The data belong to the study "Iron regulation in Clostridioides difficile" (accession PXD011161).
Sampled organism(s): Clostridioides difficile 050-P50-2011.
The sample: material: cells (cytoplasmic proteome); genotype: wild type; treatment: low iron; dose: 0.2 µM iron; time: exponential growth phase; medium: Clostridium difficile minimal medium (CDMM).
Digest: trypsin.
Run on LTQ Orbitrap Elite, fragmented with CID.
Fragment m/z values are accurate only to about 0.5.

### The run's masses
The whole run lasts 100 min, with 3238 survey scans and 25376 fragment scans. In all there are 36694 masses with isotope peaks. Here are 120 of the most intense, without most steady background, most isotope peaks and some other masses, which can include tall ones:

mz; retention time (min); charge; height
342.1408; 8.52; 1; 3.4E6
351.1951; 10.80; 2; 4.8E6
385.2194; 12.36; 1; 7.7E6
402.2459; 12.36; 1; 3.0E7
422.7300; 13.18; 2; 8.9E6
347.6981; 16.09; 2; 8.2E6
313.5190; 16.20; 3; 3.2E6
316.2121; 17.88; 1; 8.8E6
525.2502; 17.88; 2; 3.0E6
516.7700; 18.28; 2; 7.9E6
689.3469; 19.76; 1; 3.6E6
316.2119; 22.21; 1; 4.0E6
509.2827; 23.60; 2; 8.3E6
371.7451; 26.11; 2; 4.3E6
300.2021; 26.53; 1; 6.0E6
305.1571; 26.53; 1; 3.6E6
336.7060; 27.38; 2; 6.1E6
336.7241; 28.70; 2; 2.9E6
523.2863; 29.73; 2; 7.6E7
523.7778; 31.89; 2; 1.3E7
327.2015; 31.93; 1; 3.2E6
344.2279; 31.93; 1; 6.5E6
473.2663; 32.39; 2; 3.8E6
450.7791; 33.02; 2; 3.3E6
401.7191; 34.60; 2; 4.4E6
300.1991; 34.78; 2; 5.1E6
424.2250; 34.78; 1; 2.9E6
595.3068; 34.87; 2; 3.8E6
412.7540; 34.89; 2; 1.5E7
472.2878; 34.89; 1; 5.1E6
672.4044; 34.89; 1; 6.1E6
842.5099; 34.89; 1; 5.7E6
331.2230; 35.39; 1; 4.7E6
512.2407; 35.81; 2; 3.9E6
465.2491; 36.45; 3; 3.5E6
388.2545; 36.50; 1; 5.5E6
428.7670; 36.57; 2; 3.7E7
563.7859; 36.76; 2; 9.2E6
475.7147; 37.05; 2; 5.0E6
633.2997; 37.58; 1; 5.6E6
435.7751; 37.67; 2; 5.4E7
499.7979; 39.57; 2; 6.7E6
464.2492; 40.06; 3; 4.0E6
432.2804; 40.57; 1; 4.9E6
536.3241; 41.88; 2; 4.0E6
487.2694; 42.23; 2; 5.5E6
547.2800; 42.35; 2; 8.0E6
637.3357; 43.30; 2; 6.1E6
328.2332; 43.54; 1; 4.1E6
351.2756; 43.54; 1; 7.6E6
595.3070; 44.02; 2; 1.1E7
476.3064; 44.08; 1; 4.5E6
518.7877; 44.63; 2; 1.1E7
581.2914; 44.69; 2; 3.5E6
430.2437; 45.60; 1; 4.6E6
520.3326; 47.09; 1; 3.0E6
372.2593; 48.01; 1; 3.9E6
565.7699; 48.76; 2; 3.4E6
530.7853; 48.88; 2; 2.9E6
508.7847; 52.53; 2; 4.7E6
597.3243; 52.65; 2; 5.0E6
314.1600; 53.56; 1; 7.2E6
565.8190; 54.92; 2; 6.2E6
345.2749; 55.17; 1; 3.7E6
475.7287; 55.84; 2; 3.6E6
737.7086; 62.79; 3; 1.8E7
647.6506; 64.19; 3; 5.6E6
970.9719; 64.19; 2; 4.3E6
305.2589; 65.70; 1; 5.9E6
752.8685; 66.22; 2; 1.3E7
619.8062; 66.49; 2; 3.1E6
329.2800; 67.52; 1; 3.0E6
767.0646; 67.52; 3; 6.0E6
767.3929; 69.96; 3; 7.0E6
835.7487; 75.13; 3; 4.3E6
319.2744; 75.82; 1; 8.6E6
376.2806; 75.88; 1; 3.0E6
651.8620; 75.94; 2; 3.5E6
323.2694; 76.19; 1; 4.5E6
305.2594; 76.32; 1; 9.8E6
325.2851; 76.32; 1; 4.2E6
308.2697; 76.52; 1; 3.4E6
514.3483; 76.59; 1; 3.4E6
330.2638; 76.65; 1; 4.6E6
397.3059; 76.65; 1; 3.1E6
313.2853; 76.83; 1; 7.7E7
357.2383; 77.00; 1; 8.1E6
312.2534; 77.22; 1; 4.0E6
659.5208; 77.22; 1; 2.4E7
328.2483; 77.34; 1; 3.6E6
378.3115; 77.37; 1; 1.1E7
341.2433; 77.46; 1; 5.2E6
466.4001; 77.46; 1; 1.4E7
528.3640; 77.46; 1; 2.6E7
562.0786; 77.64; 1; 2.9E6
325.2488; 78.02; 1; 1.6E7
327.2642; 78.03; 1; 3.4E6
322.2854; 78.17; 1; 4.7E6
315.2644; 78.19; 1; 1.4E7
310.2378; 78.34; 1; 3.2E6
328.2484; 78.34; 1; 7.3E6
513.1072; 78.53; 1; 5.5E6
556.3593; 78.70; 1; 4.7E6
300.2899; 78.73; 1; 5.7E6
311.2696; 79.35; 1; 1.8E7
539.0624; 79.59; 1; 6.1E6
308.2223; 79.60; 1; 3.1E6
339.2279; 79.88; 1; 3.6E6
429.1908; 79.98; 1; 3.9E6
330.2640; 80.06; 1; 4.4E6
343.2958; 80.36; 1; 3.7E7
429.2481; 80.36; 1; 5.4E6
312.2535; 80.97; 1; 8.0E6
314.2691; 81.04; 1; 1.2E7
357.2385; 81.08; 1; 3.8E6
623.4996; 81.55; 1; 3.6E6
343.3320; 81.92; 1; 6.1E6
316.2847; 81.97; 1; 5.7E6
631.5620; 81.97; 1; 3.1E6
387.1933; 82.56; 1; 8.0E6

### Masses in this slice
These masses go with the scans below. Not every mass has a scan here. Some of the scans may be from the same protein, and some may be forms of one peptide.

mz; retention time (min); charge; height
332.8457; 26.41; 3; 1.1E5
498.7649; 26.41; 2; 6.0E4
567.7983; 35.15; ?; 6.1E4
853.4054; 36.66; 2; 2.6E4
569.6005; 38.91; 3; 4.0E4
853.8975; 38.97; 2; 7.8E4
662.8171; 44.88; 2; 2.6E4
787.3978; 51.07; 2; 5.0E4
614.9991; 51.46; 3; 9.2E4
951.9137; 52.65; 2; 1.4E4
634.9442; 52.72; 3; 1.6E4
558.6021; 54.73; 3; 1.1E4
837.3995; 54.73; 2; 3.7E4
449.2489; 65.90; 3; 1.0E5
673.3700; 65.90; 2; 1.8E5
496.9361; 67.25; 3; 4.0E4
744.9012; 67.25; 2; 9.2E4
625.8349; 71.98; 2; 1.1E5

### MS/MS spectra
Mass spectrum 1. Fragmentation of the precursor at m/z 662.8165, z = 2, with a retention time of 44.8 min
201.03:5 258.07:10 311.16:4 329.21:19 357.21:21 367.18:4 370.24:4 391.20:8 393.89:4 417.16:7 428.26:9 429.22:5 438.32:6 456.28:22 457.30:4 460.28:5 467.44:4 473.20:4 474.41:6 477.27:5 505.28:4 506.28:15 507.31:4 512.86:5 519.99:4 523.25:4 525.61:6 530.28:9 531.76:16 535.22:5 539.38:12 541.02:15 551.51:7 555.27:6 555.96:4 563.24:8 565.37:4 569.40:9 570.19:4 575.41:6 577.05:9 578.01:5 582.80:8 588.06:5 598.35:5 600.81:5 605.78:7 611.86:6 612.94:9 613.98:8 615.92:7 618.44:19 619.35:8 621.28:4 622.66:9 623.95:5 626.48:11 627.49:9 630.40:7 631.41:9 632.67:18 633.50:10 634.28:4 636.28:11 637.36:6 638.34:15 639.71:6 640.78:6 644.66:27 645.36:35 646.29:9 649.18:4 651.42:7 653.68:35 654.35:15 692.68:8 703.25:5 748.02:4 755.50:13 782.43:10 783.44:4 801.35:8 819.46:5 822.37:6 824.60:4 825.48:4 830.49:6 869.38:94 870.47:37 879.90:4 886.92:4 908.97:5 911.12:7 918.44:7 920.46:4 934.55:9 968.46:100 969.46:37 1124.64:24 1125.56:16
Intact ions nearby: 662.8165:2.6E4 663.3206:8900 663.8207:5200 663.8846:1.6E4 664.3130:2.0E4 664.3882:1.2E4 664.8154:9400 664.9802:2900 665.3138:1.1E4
Sequences that fit:
1) AEGVVSIYDDEK | 99%
Fragment annotation: 201.03: b2; 258.07: b3; 329.21: a4; 357.21: b4; 391.20: y3; 428.26: a5; 438.32: b5-H2O; 456.28: b5; 457.30: b5 13C; 506.28: y4; 507.31: y4 13C; 618.44: y11-H2O²⁺; 638.34: b7-H2O; 653.68: precursor-H2O²⁺; 782.43: y6; 783.44: y6 13C; 801.35: b8-H2O; 819.46: b8; 869.38: y7; 870.47: y7 13C; 934.55: b9; 968.46: y8; 969.46: y8 13C; 1124.64: y10; 1125.56: y10 13C

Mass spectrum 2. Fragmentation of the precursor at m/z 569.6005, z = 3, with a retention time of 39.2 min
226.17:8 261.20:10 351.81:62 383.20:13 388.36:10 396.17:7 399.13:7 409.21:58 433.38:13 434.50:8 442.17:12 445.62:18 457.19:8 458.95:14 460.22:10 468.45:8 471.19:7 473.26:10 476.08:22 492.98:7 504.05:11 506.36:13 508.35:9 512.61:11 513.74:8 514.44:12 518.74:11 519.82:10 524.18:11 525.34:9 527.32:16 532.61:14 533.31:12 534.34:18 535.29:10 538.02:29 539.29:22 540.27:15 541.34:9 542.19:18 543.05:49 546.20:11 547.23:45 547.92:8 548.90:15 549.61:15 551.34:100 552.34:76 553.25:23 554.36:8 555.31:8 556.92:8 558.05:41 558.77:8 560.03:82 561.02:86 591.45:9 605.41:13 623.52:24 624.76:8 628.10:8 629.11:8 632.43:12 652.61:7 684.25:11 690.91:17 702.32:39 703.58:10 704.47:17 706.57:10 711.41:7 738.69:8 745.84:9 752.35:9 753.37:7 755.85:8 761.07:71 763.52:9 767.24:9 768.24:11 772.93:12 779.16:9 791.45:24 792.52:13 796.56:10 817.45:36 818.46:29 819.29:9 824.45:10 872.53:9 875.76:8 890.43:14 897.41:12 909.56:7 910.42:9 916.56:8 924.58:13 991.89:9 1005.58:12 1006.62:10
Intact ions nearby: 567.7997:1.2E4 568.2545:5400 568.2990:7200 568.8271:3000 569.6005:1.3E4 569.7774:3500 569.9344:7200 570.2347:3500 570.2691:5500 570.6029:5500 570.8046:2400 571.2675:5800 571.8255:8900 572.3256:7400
Sequences that fit:
1) SVN[+0.9840]GTYPAVDPENTNK | 95%
Fragment annotation: 261.20: y2; 351.81: y6²⁺; 396.17: b8²⁺; 409.21: y7²⁺; 458.95: y8²⁺; 460.22: b5; 543.05: y10²⁺; 605.41: y5; 702.32: y6; 703.58: y13²⁺; 761.07: y14²⁺; 791.45: b8; 792.52: b8 13C; 817.45: y7; 890.43: b9; 916.56: y8; 1005.58: b10

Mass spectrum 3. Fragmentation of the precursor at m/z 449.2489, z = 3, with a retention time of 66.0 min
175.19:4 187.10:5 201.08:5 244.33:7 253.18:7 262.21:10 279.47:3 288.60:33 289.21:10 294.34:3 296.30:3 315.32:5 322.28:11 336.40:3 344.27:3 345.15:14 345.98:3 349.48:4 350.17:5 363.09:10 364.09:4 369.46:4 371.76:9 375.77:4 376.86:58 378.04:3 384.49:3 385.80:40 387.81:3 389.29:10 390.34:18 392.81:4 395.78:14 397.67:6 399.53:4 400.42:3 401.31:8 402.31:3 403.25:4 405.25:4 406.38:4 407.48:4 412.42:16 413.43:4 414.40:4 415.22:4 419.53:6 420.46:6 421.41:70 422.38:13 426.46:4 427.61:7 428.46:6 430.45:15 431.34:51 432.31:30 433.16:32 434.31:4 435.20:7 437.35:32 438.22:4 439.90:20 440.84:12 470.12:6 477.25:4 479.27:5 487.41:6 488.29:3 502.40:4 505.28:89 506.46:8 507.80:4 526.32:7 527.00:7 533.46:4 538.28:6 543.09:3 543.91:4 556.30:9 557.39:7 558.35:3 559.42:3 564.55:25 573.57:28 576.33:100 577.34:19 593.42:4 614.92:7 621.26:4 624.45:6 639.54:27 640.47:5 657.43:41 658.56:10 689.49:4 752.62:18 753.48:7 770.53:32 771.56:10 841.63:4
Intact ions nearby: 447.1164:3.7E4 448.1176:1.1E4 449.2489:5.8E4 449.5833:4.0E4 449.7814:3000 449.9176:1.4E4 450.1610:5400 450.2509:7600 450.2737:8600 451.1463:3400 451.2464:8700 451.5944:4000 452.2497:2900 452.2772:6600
Sequences that fit:
1) VTILETLADQSR | 99%
Fragment annotation: 175.19: y1; 201.08: b2; 262.21: y2; 288.60: y5²⁺; 345.15: y6²⁺; 376.86: b7-H2O²⁺; 385.80: b7²⁺; 390.34: y3; 395.78: y7²⁺; 412.42: b8-H2O²⁺; 421.41: b8²⁺; 505.28: y4; 506.46: y4 13C; 556.30: b5; 564.55: y10-H2O²⁺; 573.57: y10²⁺; 576.33: y5; 577.34: y5 13C; 657.43: b6; 658.56: b6 13C; 689.49: y6; 770.53: b7; 771.56: b7 13C; 841.63: b8

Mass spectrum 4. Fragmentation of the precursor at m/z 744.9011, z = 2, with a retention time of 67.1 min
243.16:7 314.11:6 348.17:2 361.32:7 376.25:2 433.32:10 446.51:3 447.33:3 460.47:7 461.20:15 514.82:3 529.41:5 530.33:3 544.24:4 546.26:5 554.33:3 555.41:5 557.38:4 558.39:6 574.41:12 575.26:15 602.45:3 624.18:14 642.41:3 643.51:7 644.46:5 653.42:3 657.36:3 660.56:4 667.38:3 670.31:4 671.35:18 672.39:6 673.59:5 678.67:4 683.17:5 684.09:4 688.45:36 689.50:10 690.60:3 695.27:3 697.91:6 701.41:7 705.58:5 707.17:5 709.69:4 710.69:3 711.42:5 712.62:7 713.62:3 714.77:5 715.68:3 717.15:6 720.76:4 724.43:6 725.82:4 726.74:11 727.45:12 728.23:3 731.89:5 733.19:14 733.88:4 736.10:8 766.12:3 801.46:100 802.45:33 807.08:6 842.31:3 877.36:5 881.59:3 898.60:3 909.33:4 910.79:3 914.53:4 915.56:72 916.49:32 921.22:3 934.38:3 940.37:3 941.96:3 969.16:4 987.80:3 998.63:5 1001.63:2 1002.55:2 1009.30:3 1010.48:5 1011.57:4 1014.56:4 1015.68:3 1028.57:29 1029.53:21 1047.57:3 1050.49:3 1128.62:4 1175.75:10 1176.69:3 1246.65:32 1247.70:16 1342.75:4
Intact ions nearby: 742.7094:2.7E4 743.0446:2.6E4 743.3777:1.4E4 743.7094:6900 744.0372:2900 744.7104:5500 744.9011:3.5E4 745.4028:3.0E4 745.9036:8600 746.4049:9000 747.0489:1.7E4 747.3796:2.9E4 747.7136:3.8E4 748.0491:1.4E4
Sequences that fit:
1) IEAFLNPEDVTLK | 99%
Fragment annotation: 361.32: y3; 433.32: a4; 460.47: y4; 461.20: b4; 558.39: y5-NH3; 574.41: b5; 575.26: y5; 624.18: y11²⁺; 670.31: b6-H2O; 671.35: b6-NH3; 672.39: b6-NH3 13C; 688.45: b6; 689.50: b6 13C; 736.10: precursor-H2O²⁺; 801.46: y7; 802.45: y7 13C; 914.53: b8; 915.56: y8; 916.49: y8 13C; 1028.57: y9; 1029.53: b9; 1128.62: b10; 1175.75: y10; 1176.69: y10 13C; 1246.65: y11; 1247.70: y11 13C; 1342.75: b12

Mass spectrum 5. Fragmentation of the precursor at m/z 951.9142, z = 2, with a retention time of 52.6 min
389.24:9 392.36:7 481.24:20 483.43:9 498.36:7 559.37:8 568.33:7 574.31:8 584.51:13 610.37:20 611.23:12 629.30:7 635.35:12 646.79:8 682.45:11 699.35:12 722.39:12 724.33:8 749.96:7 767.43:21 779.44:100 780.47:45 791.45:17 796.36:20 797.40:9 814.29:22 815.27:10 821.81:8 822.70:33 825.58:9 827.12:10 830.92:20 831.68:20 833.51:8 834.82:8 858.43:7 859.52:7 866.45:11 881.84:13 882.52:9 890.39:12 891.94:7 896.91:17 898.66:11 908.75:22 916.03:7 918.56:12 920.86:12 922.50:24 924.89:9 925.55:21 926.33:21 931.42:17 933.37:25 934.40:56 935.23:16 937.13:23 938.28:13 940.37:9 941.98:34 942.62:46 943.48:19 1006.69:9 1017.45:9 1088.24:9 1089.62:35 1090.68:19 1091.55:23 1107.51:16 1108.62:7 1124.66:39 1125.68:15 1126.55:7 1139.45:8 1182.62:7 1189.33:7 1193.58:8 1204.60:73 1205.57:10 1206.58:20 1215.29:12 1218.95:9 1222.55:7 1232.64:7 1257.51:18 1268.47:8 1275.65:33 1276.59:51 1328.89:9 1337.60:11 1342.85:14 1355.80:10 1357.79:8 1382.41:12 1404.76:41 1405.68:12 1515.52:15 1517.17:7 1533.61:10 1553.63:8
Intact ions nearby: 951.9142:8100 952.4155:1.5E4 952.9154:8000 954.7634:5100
Sequences that fit:
1) ELQQEADFYGSMDGANK | 99%
Fragment annotation: 389.24: y4; 481.24: b4-H2O; 610.37: b5-H2O; 635.35: y6; 682.45: b6-NH3; 699.35: b6; 722.39: y7; 779.44: y8; 780.47: y8 13C; 796.36: b7-H2O; 814.29: b7; 815.27: b7 13C; 830.92: y15²⁺; 942.62: y9; 943.48: y9 13C; 1089.62: y10; 1090.68: y10 13C; 1107.51: b9-NH3; 1108.62: b9-NH3 13C; 1124.66: b9; 1125.68: b9 13C; 1204.60: y11; 1205.57: y11 13C; 1268.47: b11; 1275.65: y12; 1404.76: y13; 1405.68: y13 13C; 1553.63: b14-H2O

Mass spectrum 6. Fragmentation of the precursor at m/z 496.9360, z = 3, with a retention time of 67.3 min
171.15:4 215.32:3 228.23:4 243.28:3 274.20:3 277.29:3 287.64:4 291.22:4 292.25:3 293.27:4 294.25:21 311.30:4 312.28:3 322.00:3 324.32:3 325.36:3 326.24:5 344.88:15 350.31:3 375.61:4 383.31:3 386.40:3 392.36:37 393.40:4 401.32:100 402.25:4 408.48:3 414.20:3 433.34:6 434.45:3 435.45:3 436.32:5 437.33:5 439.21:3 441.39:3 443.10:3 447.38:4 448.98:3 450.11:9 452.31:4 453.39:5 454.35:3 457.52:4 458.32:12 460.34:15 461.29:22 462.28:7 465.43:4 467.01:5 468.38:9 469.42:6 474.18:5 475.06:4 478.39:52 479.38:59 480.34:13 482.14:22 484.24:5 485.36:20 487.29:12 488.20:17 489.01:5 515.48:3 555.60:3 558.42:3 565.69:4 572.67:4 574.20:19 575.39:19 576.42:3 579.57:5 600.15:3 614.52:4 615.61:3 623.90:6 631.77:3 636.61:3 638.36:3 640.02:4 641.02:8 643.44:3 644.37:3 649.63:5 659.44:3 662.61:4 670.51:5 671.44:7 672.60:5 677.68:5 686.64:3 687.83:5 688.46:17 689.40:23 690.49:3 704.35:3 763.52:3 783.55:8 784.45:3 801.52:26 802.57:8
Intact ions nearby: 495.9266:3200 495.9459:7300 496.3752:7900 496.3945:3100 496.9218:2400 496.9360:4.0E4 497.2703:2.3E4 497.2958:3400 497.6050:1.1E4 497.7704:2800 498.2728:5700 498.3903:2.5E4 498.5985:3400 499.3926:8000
The same neutral mass as scan 4, in a different charge state and at about the same time. Shared peaks include scan 4's b4, y4, y5 and y7.
Sequences that fit:
1) IEAFLNPEDVTLK | 99%
Fragment annotation: 344.88: b6²⁺; 392.36: y7-H2O²⁺; 401.32: y7²⁺; 460.34: y4; 461.29: b4; 462.28: b4 13C; 575.39: y5; 576.42: y5 13C; 688.46: b6 or y12²⁺; 704.35: y6; 801.52: y7; 802.57: y7 13C

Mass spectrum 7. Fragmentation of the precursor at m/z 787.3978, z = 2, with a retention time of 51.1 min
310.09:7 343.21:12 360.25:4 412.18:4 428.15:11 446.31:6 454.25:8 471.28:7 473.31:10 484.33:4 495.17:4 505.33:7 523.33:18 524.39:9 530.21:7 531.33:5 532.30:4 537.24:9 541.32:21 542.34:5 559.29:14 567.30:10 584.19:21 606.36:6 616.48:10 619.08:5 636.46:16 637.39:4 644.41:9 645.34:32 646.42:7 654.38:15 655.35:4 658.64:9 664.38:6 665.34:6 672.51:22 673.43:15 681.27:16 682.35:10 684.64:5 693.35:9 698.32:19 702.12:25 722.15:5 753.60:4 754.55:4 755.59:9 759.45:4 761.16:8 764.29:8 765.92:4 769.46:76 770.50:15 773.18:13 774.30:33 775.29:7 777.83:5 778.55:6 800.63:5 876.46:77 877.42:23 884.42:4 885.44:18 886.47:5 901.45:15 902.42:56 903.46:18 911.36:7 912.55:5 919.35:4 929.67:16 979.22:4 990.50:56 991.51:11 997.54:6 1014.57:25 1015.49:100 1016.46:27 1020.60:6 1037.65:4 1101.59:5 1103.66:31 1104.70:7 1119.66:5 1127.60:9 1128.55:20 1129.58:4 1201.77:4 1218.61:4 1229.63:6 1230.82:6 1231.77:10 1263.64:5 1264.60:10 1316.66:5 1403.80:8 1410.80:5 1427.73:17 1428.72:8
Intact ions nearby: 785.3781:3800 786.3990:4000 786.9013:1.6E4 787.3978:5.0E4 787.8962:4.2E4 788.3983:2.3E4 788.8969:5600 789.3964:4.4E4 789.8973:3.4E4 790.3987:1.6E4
Sequences that fit:
1) DNLQLNPNQYNIK | 90%
2) GISSTIIQENGYYK picked at isotope +1 | 5%
Fragment annotation (first sequence): 343.21: b3; 454.25: b4-NH3; 471.28: b4; 537.24: y4; 567.30: b5-NH3; 584.19: b5; 616.48: y10²⁺; 665.34: y5; 681.27: b6-NH3; 698.32: b6; 876.46: y7; 877.42: y7 13C; 990.50: y8; 991.51: y8 13C; 1037.65: b9; 1103.66: y9; 1104.70: y9 13C; 1231.77: y10; 1427.73: b12; 1428.72: b12 13C

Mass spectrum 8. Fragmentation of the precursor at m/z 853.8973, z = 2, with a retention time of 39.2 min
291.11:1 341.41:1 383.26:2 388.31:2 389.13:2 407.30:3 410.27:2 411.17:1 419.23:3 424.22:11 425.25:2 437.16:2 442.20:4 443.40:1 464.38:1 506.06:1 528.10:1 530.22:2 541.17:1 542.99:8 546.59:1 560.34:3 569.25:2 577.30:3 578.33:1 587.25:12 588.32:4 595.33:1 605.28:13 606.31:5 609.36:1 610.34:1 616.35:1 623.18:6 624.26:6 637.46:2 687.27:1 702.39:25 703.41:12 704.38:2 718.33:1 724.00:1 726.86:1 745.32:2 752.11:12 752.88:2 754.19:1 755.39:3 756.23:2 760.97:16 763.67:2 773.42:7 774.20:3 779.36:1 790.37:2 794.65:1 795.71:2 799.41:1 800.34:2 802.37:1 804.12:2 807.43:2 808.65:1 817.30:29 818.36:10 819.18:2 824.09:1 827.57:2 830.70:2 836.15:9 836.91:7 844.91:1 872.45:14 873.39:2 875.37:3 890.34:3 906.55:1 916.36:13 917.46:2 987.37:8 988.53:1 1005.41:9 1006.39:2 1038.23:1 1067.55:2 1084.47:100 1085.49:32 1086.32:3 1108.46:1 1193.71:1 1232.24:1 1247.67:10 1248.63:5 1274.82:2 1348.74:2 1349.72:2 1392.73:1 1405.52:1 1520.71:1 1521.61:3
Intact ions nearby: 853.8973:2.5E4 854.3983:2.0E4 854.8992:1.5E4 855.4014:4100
The same neutral mass as scan 2, at another charge and at about the same time. Recurring here: that scan's b9, b10, y5, y7, y8 and y14²⁺.
Sequences that fit:
1) SVN[+0.9840]GTYPAVDPENTNK | 98%
Fragment annotation: 442.20: b5-H2O; 587.25: y5-H2O; 588.32: y5-H2O 13C; 605.28: y5; 623.18: b6; 702.39: y6 or b7-H2O; 760.97: y14²⁺; 773.42: b8-H2O; 800.34: y7-NH3; 817.30: y7; 818.36: y7 13C; 872.45: b9-H2O; 890.34: b9; 916.36: y8; 917.46: y8 13C; 987.37: y9 or b10-H2O; 1005.41: b10; 1006.39: b10 13C; 1067.55: y10-NH3; 1084.47: y10; 1085.49: y10 13C; 1247.67: y11; 1248.63: y11 13C

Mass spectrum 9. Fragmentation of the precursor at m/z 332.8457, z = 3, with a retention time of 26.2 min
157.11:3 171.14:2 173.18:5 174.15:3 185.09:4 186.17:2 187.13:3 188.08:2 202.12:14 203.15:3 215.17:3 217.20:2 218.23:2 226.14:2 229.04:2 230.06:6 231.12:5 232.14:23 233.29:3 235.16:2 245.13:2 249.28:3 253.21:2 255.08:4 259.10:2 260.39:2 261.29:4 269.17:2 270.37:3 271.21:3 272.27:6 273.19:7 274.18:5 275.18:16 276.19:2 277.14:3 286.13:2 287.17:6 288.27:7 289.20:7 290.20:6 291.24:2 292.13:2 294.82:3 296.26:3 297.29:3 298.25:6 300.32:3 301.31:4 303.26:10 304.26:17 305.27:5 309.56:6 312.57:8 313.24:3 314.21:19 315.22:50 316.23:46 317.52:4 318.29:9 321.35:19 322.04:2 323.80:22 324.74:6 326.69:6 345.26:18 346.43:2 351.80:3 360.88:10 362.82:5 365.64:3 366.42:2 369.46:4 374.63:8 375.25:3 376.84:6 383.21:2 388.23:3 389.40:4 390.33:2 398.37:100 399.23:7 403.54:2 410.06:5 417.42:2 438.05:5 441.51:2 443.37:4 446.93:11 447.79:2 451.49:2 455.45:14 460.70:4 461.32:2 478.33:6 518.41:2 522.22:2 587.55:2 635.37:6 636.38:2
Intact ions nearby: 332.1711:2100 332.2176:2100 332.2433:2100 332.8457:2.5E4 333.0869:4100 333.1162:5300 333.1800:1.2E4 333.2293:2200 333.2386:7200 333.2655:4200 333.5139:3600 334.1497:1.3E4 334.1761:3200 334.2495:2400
Sequences that fit:
1) SNAHELLGR | 99%
Fragment annotation: 202.12: b2; 232.14: y2; 273.19: b3; 304.26: y8³⁺; 345.26: y3; 398.37: y7²⁺; 455.45: y8²⁺

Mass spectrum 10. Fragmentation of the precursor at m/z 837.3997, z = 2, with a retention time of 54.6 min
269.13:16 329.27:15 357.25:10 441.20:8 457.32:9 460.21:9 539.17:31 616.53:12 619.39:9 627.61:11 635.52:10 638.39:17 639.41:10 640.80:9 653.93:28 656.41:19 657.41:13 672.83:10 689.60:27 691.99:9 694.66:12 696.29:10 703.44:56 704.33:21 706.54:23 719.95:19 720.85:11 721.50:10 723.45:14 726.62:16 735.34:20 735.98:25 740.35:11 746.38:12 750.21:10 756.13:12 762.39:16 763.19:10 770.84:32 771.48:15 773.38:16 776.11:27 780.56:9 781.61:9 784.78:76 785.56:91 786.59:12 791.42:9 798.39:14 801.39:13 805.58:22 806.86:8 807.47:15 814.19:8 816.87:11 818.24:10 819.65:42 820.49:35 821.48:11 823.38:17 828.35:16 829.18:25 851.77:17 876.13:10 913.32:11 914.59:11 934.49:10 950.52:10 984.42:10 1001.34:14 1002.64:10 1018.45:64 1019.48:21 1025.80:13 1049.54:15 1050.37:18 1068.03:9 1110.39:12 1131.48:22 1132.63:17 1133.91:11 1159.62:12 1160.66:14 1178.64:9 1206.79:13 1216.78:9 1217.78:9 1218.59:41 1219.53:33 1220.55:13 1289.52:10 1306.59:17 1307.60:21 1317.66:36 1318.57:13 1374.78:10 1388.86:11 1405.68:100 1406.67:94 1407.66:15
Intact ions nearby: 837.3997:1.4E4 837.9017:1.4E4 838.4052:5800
Against scan 1, the neutral mass is about 349.17 Da heavier. Recurring here: scan 1's b4, b8 and b9. Moved by the same mass: that scan's y3 to 740.35 (y6 here), y6 to 1131.48 (y9 here), y7 to 1218.59 (y10 here), y8 to 1317.66 (y11 here).
Sequences that fit:
1) AEGVVSIYDDEKVYS | 99%
Fragment annotation: 269.13: y2; 329.27: a4; 357.25: b4; 638.39: b7-H2O; 656.41: b7; 703.44: b13²⁺; 740.35: y6; 801.39: b8-H2O; 819.65: b8; 828.35: precursor-H2O²⁺; 934.49: b9; 1018.45: y8; 1019.48: y8 13C; 1049.54: b10; 1131.48: y9; 1132.63: y9 13C; 1178.64: b11; 1218.59: y10; 1219.53: y10 13C; 1306.59: b12; 1317.66: y11; 1318.57: y11 13C; 1405.68: b13; 1406.67: b13 13C

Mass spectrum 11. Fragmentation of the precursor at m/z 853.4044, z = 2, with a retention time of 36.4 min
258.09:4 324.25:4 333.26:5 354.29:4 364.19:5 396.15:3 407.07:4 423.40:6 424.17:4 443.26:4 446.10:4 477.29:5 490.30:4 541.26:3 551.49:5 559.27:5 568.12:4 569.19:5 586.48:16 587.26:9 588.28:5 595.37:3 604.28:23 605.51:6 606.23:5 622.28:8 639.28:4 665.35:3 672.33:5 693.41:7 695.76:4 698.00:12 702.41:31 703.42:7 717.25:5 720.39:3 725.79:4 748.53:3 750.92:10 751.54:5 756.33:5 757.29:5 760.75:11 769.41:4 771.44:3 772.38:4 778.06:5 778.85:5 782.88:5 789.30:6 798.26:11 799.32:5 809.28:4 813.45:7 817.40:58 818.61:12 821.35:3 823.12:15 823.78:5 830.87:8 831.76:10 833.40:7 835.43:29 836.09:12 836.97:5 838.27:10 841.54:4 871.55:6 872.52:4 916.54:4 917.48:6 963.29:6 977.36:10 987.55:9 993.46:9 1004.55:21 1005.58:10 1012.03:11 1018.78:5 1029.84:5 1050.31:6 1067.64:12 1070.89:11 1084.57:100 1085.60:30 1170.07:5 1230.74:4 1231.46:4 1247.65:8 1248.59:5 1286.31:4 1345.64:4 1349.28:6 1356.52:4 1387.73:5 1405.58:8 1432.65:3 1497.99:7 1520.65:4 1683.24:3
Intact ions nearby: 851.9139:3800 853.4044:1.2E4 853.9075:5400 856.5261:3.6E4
Relative to scan 2, the neutral mass is about 0.99 Da lighter. Shared peaks include scan 2's y6, y7, y8 and y14²⁺.
Sequences that fit:
1) SVNGTYPAVDPENTNK | 99%
Fragment annotation: 604.28: b6-H2O; 622.28: b6; 702.41: y6; 760.75: y14²⁺; 772.38: b8-H2O; 817.40: y7; 871.55: b9-H2O; 916.54: y8; 987.55: y9; 1004.55: b10; 1005.58: b10 13C; 1067.64: y10-NH3; 1084.57: y10; 1085.60: y10 13C; 1247.65: y11; 1248.59: y11 13C; 1387.73: y13-H2O; 1405.58: y13

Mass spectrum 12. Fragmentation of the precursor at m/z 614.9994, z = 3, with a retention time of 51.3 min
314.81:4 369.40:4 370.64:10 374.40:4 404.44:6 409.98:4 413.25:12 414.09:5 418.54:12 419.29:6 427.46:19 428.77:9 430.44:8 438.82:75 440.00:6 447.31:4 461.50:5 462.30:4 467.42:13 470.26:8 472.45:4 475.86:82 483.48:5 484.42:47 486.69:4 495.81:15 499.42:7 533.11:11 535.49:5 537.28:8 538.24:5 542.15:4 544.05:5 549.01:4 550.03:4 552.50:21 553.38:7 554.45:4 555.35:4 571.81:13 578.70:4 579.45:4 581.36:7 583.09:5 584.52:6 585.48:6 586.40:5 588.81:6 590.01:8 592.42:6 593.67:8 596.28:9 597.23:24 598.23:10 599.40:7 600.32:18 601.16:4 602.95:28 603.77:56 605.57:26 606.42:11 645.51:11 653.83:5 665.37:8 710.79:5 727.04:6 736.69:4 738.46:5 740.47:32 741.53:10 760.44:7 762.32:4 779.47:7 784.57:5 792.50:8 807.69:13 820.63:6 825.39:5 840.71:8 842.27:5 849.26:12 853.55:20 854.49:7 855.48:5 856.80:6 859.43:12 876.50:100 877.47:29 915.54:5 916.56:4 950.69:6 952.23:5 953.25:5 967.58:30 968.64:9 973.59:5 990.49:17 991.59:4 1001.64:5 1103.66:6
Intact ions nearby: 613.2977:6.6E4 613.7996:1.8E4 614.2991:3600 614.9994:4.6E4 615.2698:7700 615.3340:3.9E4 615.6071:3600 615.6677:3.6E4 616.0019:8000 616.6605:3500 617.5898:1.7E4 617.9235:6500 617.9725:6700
Against scan 7, the neutral mass is about 269.20 Da heavier. The peaks in common include scan 7's y4, y5, y7, y8 and y9. Moved by the same mass: scan 7's b4 to 740.47 (b6 here), b5 to 853.55 (b7 here), b6 to 967.58 (b8 here).
Sequences that fit:
1) IRDNLQLNPNQYNIK | 99%
Fragment annotation: 427.46: b7²⁺; 438.82: y7²⁺; 484.42: b8²⁺; 495.81: y8²⁺; 533.11: b9²⁺; 537.28: y4; 552.50: y9²⁺; 590.01: b10²⁺; 665.37: y5; 740.47: b6; 741.53: b6 13C; 779.47: y6; 792.50: b13²⁺; 849.26: b14²⁺; 853.55: b7; 854.49: b7 13C; 859.43: y7-NH3; 876.50: y7; 877.47: y7 13C; 967.58: b8; 968.64: b8 13C; 990.49: y8; 991.59: y8 13C; 1103.66: y9

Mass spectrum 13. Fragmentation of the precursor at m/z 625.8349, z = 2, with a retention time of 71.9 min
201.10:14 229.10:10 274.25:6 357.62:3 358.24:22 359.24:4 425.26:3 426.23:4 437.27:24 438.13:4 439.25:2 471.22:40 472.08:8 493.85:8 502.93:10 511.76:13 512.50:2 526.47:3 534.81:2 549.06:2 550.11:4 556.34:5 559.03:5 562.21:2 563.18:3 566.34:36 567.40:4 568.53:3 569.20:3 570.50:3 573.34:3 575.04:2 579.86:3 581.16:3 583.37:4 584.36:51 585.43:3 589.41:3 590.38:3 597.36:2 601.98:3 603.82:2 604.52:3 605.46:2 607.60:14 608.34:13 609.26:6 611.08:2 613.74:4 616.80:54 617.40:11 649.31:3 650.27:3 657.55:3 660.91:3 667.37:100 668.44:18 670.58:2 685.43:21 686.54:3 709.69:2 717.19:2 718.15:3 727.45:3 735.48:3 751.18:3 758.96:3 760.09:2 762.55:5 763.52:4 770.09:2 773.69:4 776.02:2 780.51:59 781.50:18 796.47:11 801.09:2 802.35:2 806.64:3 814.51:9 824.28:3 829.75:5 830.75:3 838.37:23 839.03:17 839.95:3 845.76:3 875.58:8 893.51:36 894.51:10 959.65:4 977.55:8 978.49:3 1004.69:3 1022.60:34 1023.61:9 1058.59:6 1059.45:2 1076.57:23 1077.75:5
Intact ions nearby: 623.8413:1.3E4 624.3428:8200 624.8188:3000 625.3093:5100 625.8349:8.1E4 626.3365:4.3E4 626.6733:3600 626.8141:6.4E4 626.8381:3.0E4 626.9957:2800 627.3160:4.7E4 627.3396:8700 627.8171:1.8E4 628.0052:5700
Sequences that fit:
1) DIELLTEYVR | 99%
Fragment annotation: 201.10: a2; 229.10: b2; 274.25: y2; 358.24: b3; 359.24: b3 13C; 437.27: y3; 438.13: y3 13C; 471.22: b4; 472.08: b4 13C; 502.93: y8-H2O²⁺; 511.76: y8²⁺; 566.34: y4; 567.40: y4 13C; 584.36: b5; 585.43: b5 13C; 616.80: precursor-H2O²⁺; 667.37: y5; 668.44: y5 13C; 685.43: b6; 686.54: b6 13C; 780.51: y6; 781.50: y6 13C; 796.47: b7-H2O; 814.51: b7; 875.58: y7-H2O; 893.51: y7; 894.51: y7 13C; 977.55: b8; 978.49: b8 13C; 1022.60: y8; 1023.61: y8 13C; 1058.59: b9-H2O; 1059.45: b9-H2O 13C; 1076.57: b9; 1077.75: b9 13C

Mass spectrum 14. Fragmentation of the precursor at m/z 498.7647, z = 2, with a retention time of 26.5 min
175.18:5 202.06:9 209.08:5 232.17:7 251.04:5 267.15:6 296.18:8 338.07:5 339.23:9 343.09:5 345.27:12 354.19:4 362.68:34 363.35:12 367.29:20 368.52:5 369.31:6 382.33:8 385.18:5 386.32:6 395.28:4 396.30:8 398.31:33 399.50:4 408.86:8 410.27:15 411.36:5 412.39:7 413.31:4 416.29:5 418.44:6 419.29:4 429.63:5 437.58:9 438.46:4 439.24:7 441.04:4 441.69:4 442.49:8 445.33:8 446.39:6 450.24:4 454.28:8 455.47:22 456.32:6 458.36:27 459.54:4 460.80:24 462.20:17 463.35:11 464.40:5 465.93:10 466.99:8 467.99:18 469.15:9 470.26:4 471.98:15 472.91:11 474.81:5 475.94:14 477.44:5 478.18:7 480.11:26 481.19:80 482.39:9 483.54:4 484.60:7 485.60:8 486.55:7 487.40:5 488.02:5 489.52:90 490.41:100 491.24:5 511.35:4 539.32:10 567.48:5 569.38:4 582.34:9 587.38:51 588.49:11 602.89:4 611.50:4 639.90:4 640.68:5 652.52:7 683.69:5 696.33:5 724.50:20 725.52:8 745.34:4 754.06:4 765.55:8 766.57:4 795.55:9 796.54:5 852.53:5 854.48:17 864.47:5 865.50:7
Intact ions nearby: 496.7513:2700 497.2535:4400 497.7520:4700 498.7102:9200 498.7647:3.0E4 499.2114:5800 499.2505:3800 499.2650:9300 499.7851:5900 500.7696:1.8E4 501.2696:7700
The same neutral mass as scan 9, at another charge and at about the same time. Recurring here: scan 9's b2, y2, y3, y7²⁺ and y8²⁺.
Sequences that fit:
1) SNAHELLGR | 99%
Fragment annotation: 175.18: y1; 202.06: b2; 232.17: y2; 345.27: y3; 362.68: y6²⁺; 398.31: y7²⁺; 410.27: b4; 411.36: b4 13C; 455.47: y8²⁺; 458.36: y4; 459.54: y4 13C; 489.52: precursor-H2O²⁺; 539.32: b5; 569.38: y5-H2O; 587.38: y5; 588.49: y5 13C; 724.50: y6; 725.52: y6 13C; 765.55: b7; 766.57: b7 13C; 795.55: y7; 796.54: y7 13C

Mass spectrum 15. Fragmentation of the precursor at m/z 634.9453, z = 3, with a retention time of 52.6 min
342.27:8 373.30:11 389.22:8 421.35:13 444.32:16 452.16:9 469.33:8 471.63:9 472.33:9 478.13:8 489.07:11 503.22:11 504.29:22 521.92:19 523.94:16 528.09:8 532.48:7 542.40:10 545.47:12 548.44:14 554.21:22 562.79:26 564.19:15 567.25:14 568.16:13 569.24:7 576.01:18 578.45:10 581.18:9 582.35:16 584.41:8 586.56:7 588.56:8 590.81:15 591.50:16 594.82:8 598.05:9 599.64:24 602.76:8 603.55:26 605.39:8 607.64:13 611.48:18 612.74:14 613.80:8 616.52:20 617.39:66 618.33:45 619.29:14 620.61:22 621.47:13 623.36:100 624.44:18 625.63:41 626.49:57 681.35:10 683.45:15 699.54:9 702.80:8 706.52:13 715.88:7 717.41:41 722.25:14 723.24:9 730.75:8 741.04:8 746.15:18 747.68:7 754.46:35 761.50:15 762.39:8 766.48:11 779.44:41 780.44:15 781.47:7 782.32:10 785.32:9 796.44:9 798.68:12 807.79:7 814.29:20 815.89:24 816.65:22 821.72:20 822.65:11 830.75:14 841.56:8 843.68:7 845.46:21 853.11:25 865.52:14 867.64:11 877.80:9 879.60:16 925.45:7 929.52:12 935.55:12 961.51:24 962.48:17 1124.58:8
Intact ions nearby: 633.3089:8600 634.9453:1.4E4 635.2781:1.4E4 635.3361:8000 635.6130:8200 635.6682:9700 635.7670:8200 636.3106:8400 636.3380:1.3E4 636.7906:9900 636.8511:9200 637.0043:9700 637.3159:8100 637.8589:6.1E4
Same neutral mass as scan 5, in a different charge state and at about the same time. The peaks in common include scan 5's b7, b9, y4, y7 and y8.
Sequences that fit:
1) ELQQEADFYGSMDGANK | 99%
Fragment annotation: 389.22: y4; 504.29: y5; 545.47: y10²⁺; 562.79: b9²⁺; 591.50: b10²⁺; 602.76: y11²⁺; 681.35: b6-H2O; 702.80: y13²⁺; 722.25: y7; 779.44: y8; 780.44: y8 13C; 796.44: b7-H2O; 814.29: b7; 925.45: y9-NH3; 961.51: b8; 962.48: b8 13C; 1124.58: b9

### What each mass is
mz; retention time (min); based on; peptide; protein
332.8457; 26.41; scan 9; SNAHELLGR; flhA
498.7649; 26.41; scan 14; SNAHELLGR; flhA
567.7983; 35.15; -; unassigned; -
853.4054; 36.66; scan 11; SVNGTYPAVDPENTNK; flhA
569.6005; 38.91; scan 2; SVN[+0.9840]GTYPAVDPENTNK; flhA
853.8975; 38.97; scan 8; SVN[+0.9840]GTYPAVDPENTNK; flhA
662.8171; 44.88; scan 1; AEGVVSIYDDEK; flhA
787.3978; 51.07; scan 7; DNLQLNPNQYNIK; flhA
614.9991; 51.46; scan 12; IRDNLQLNPNQYNIK; flhA
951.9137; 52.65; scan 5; ELQQEADFYGSMDGANK; flhA
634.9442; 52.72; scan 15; ELQQEADFYGSMDGANK; flhA
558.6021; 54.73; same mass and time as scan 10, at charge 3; AEGVVSIYDDEKVYS; flhA
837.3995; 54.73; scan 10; AEGVVSIYDDEKVYS; flhA
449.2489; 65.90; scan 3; VTILETLADQSR; flhA
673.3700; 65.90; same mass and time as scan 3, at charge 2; VTILETLADQSR; flhA
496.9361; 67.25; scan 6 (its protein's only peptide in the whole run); IEAFLNPEDVTLK; mrdB (rests on one peptide)
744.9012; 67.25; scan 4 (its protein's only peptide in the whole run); IEAFLNPEDVTLK; mrdB (rests on one peptide)
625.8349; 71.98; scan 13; DIELLTEYVR; flhA

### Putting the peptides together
- Scans 1, 2, 3, 5, 7, 8, 9, 10, 11, 12, 13, 14 and 15: 9 peptides of Flagellar biosynthesis protein FlhA (flhA, A0AB74QEE4). These scans cover residues 172-188, 394-408, 485-493, 542-553, 557-566, 604-619 and 677-691 of its 691 residues.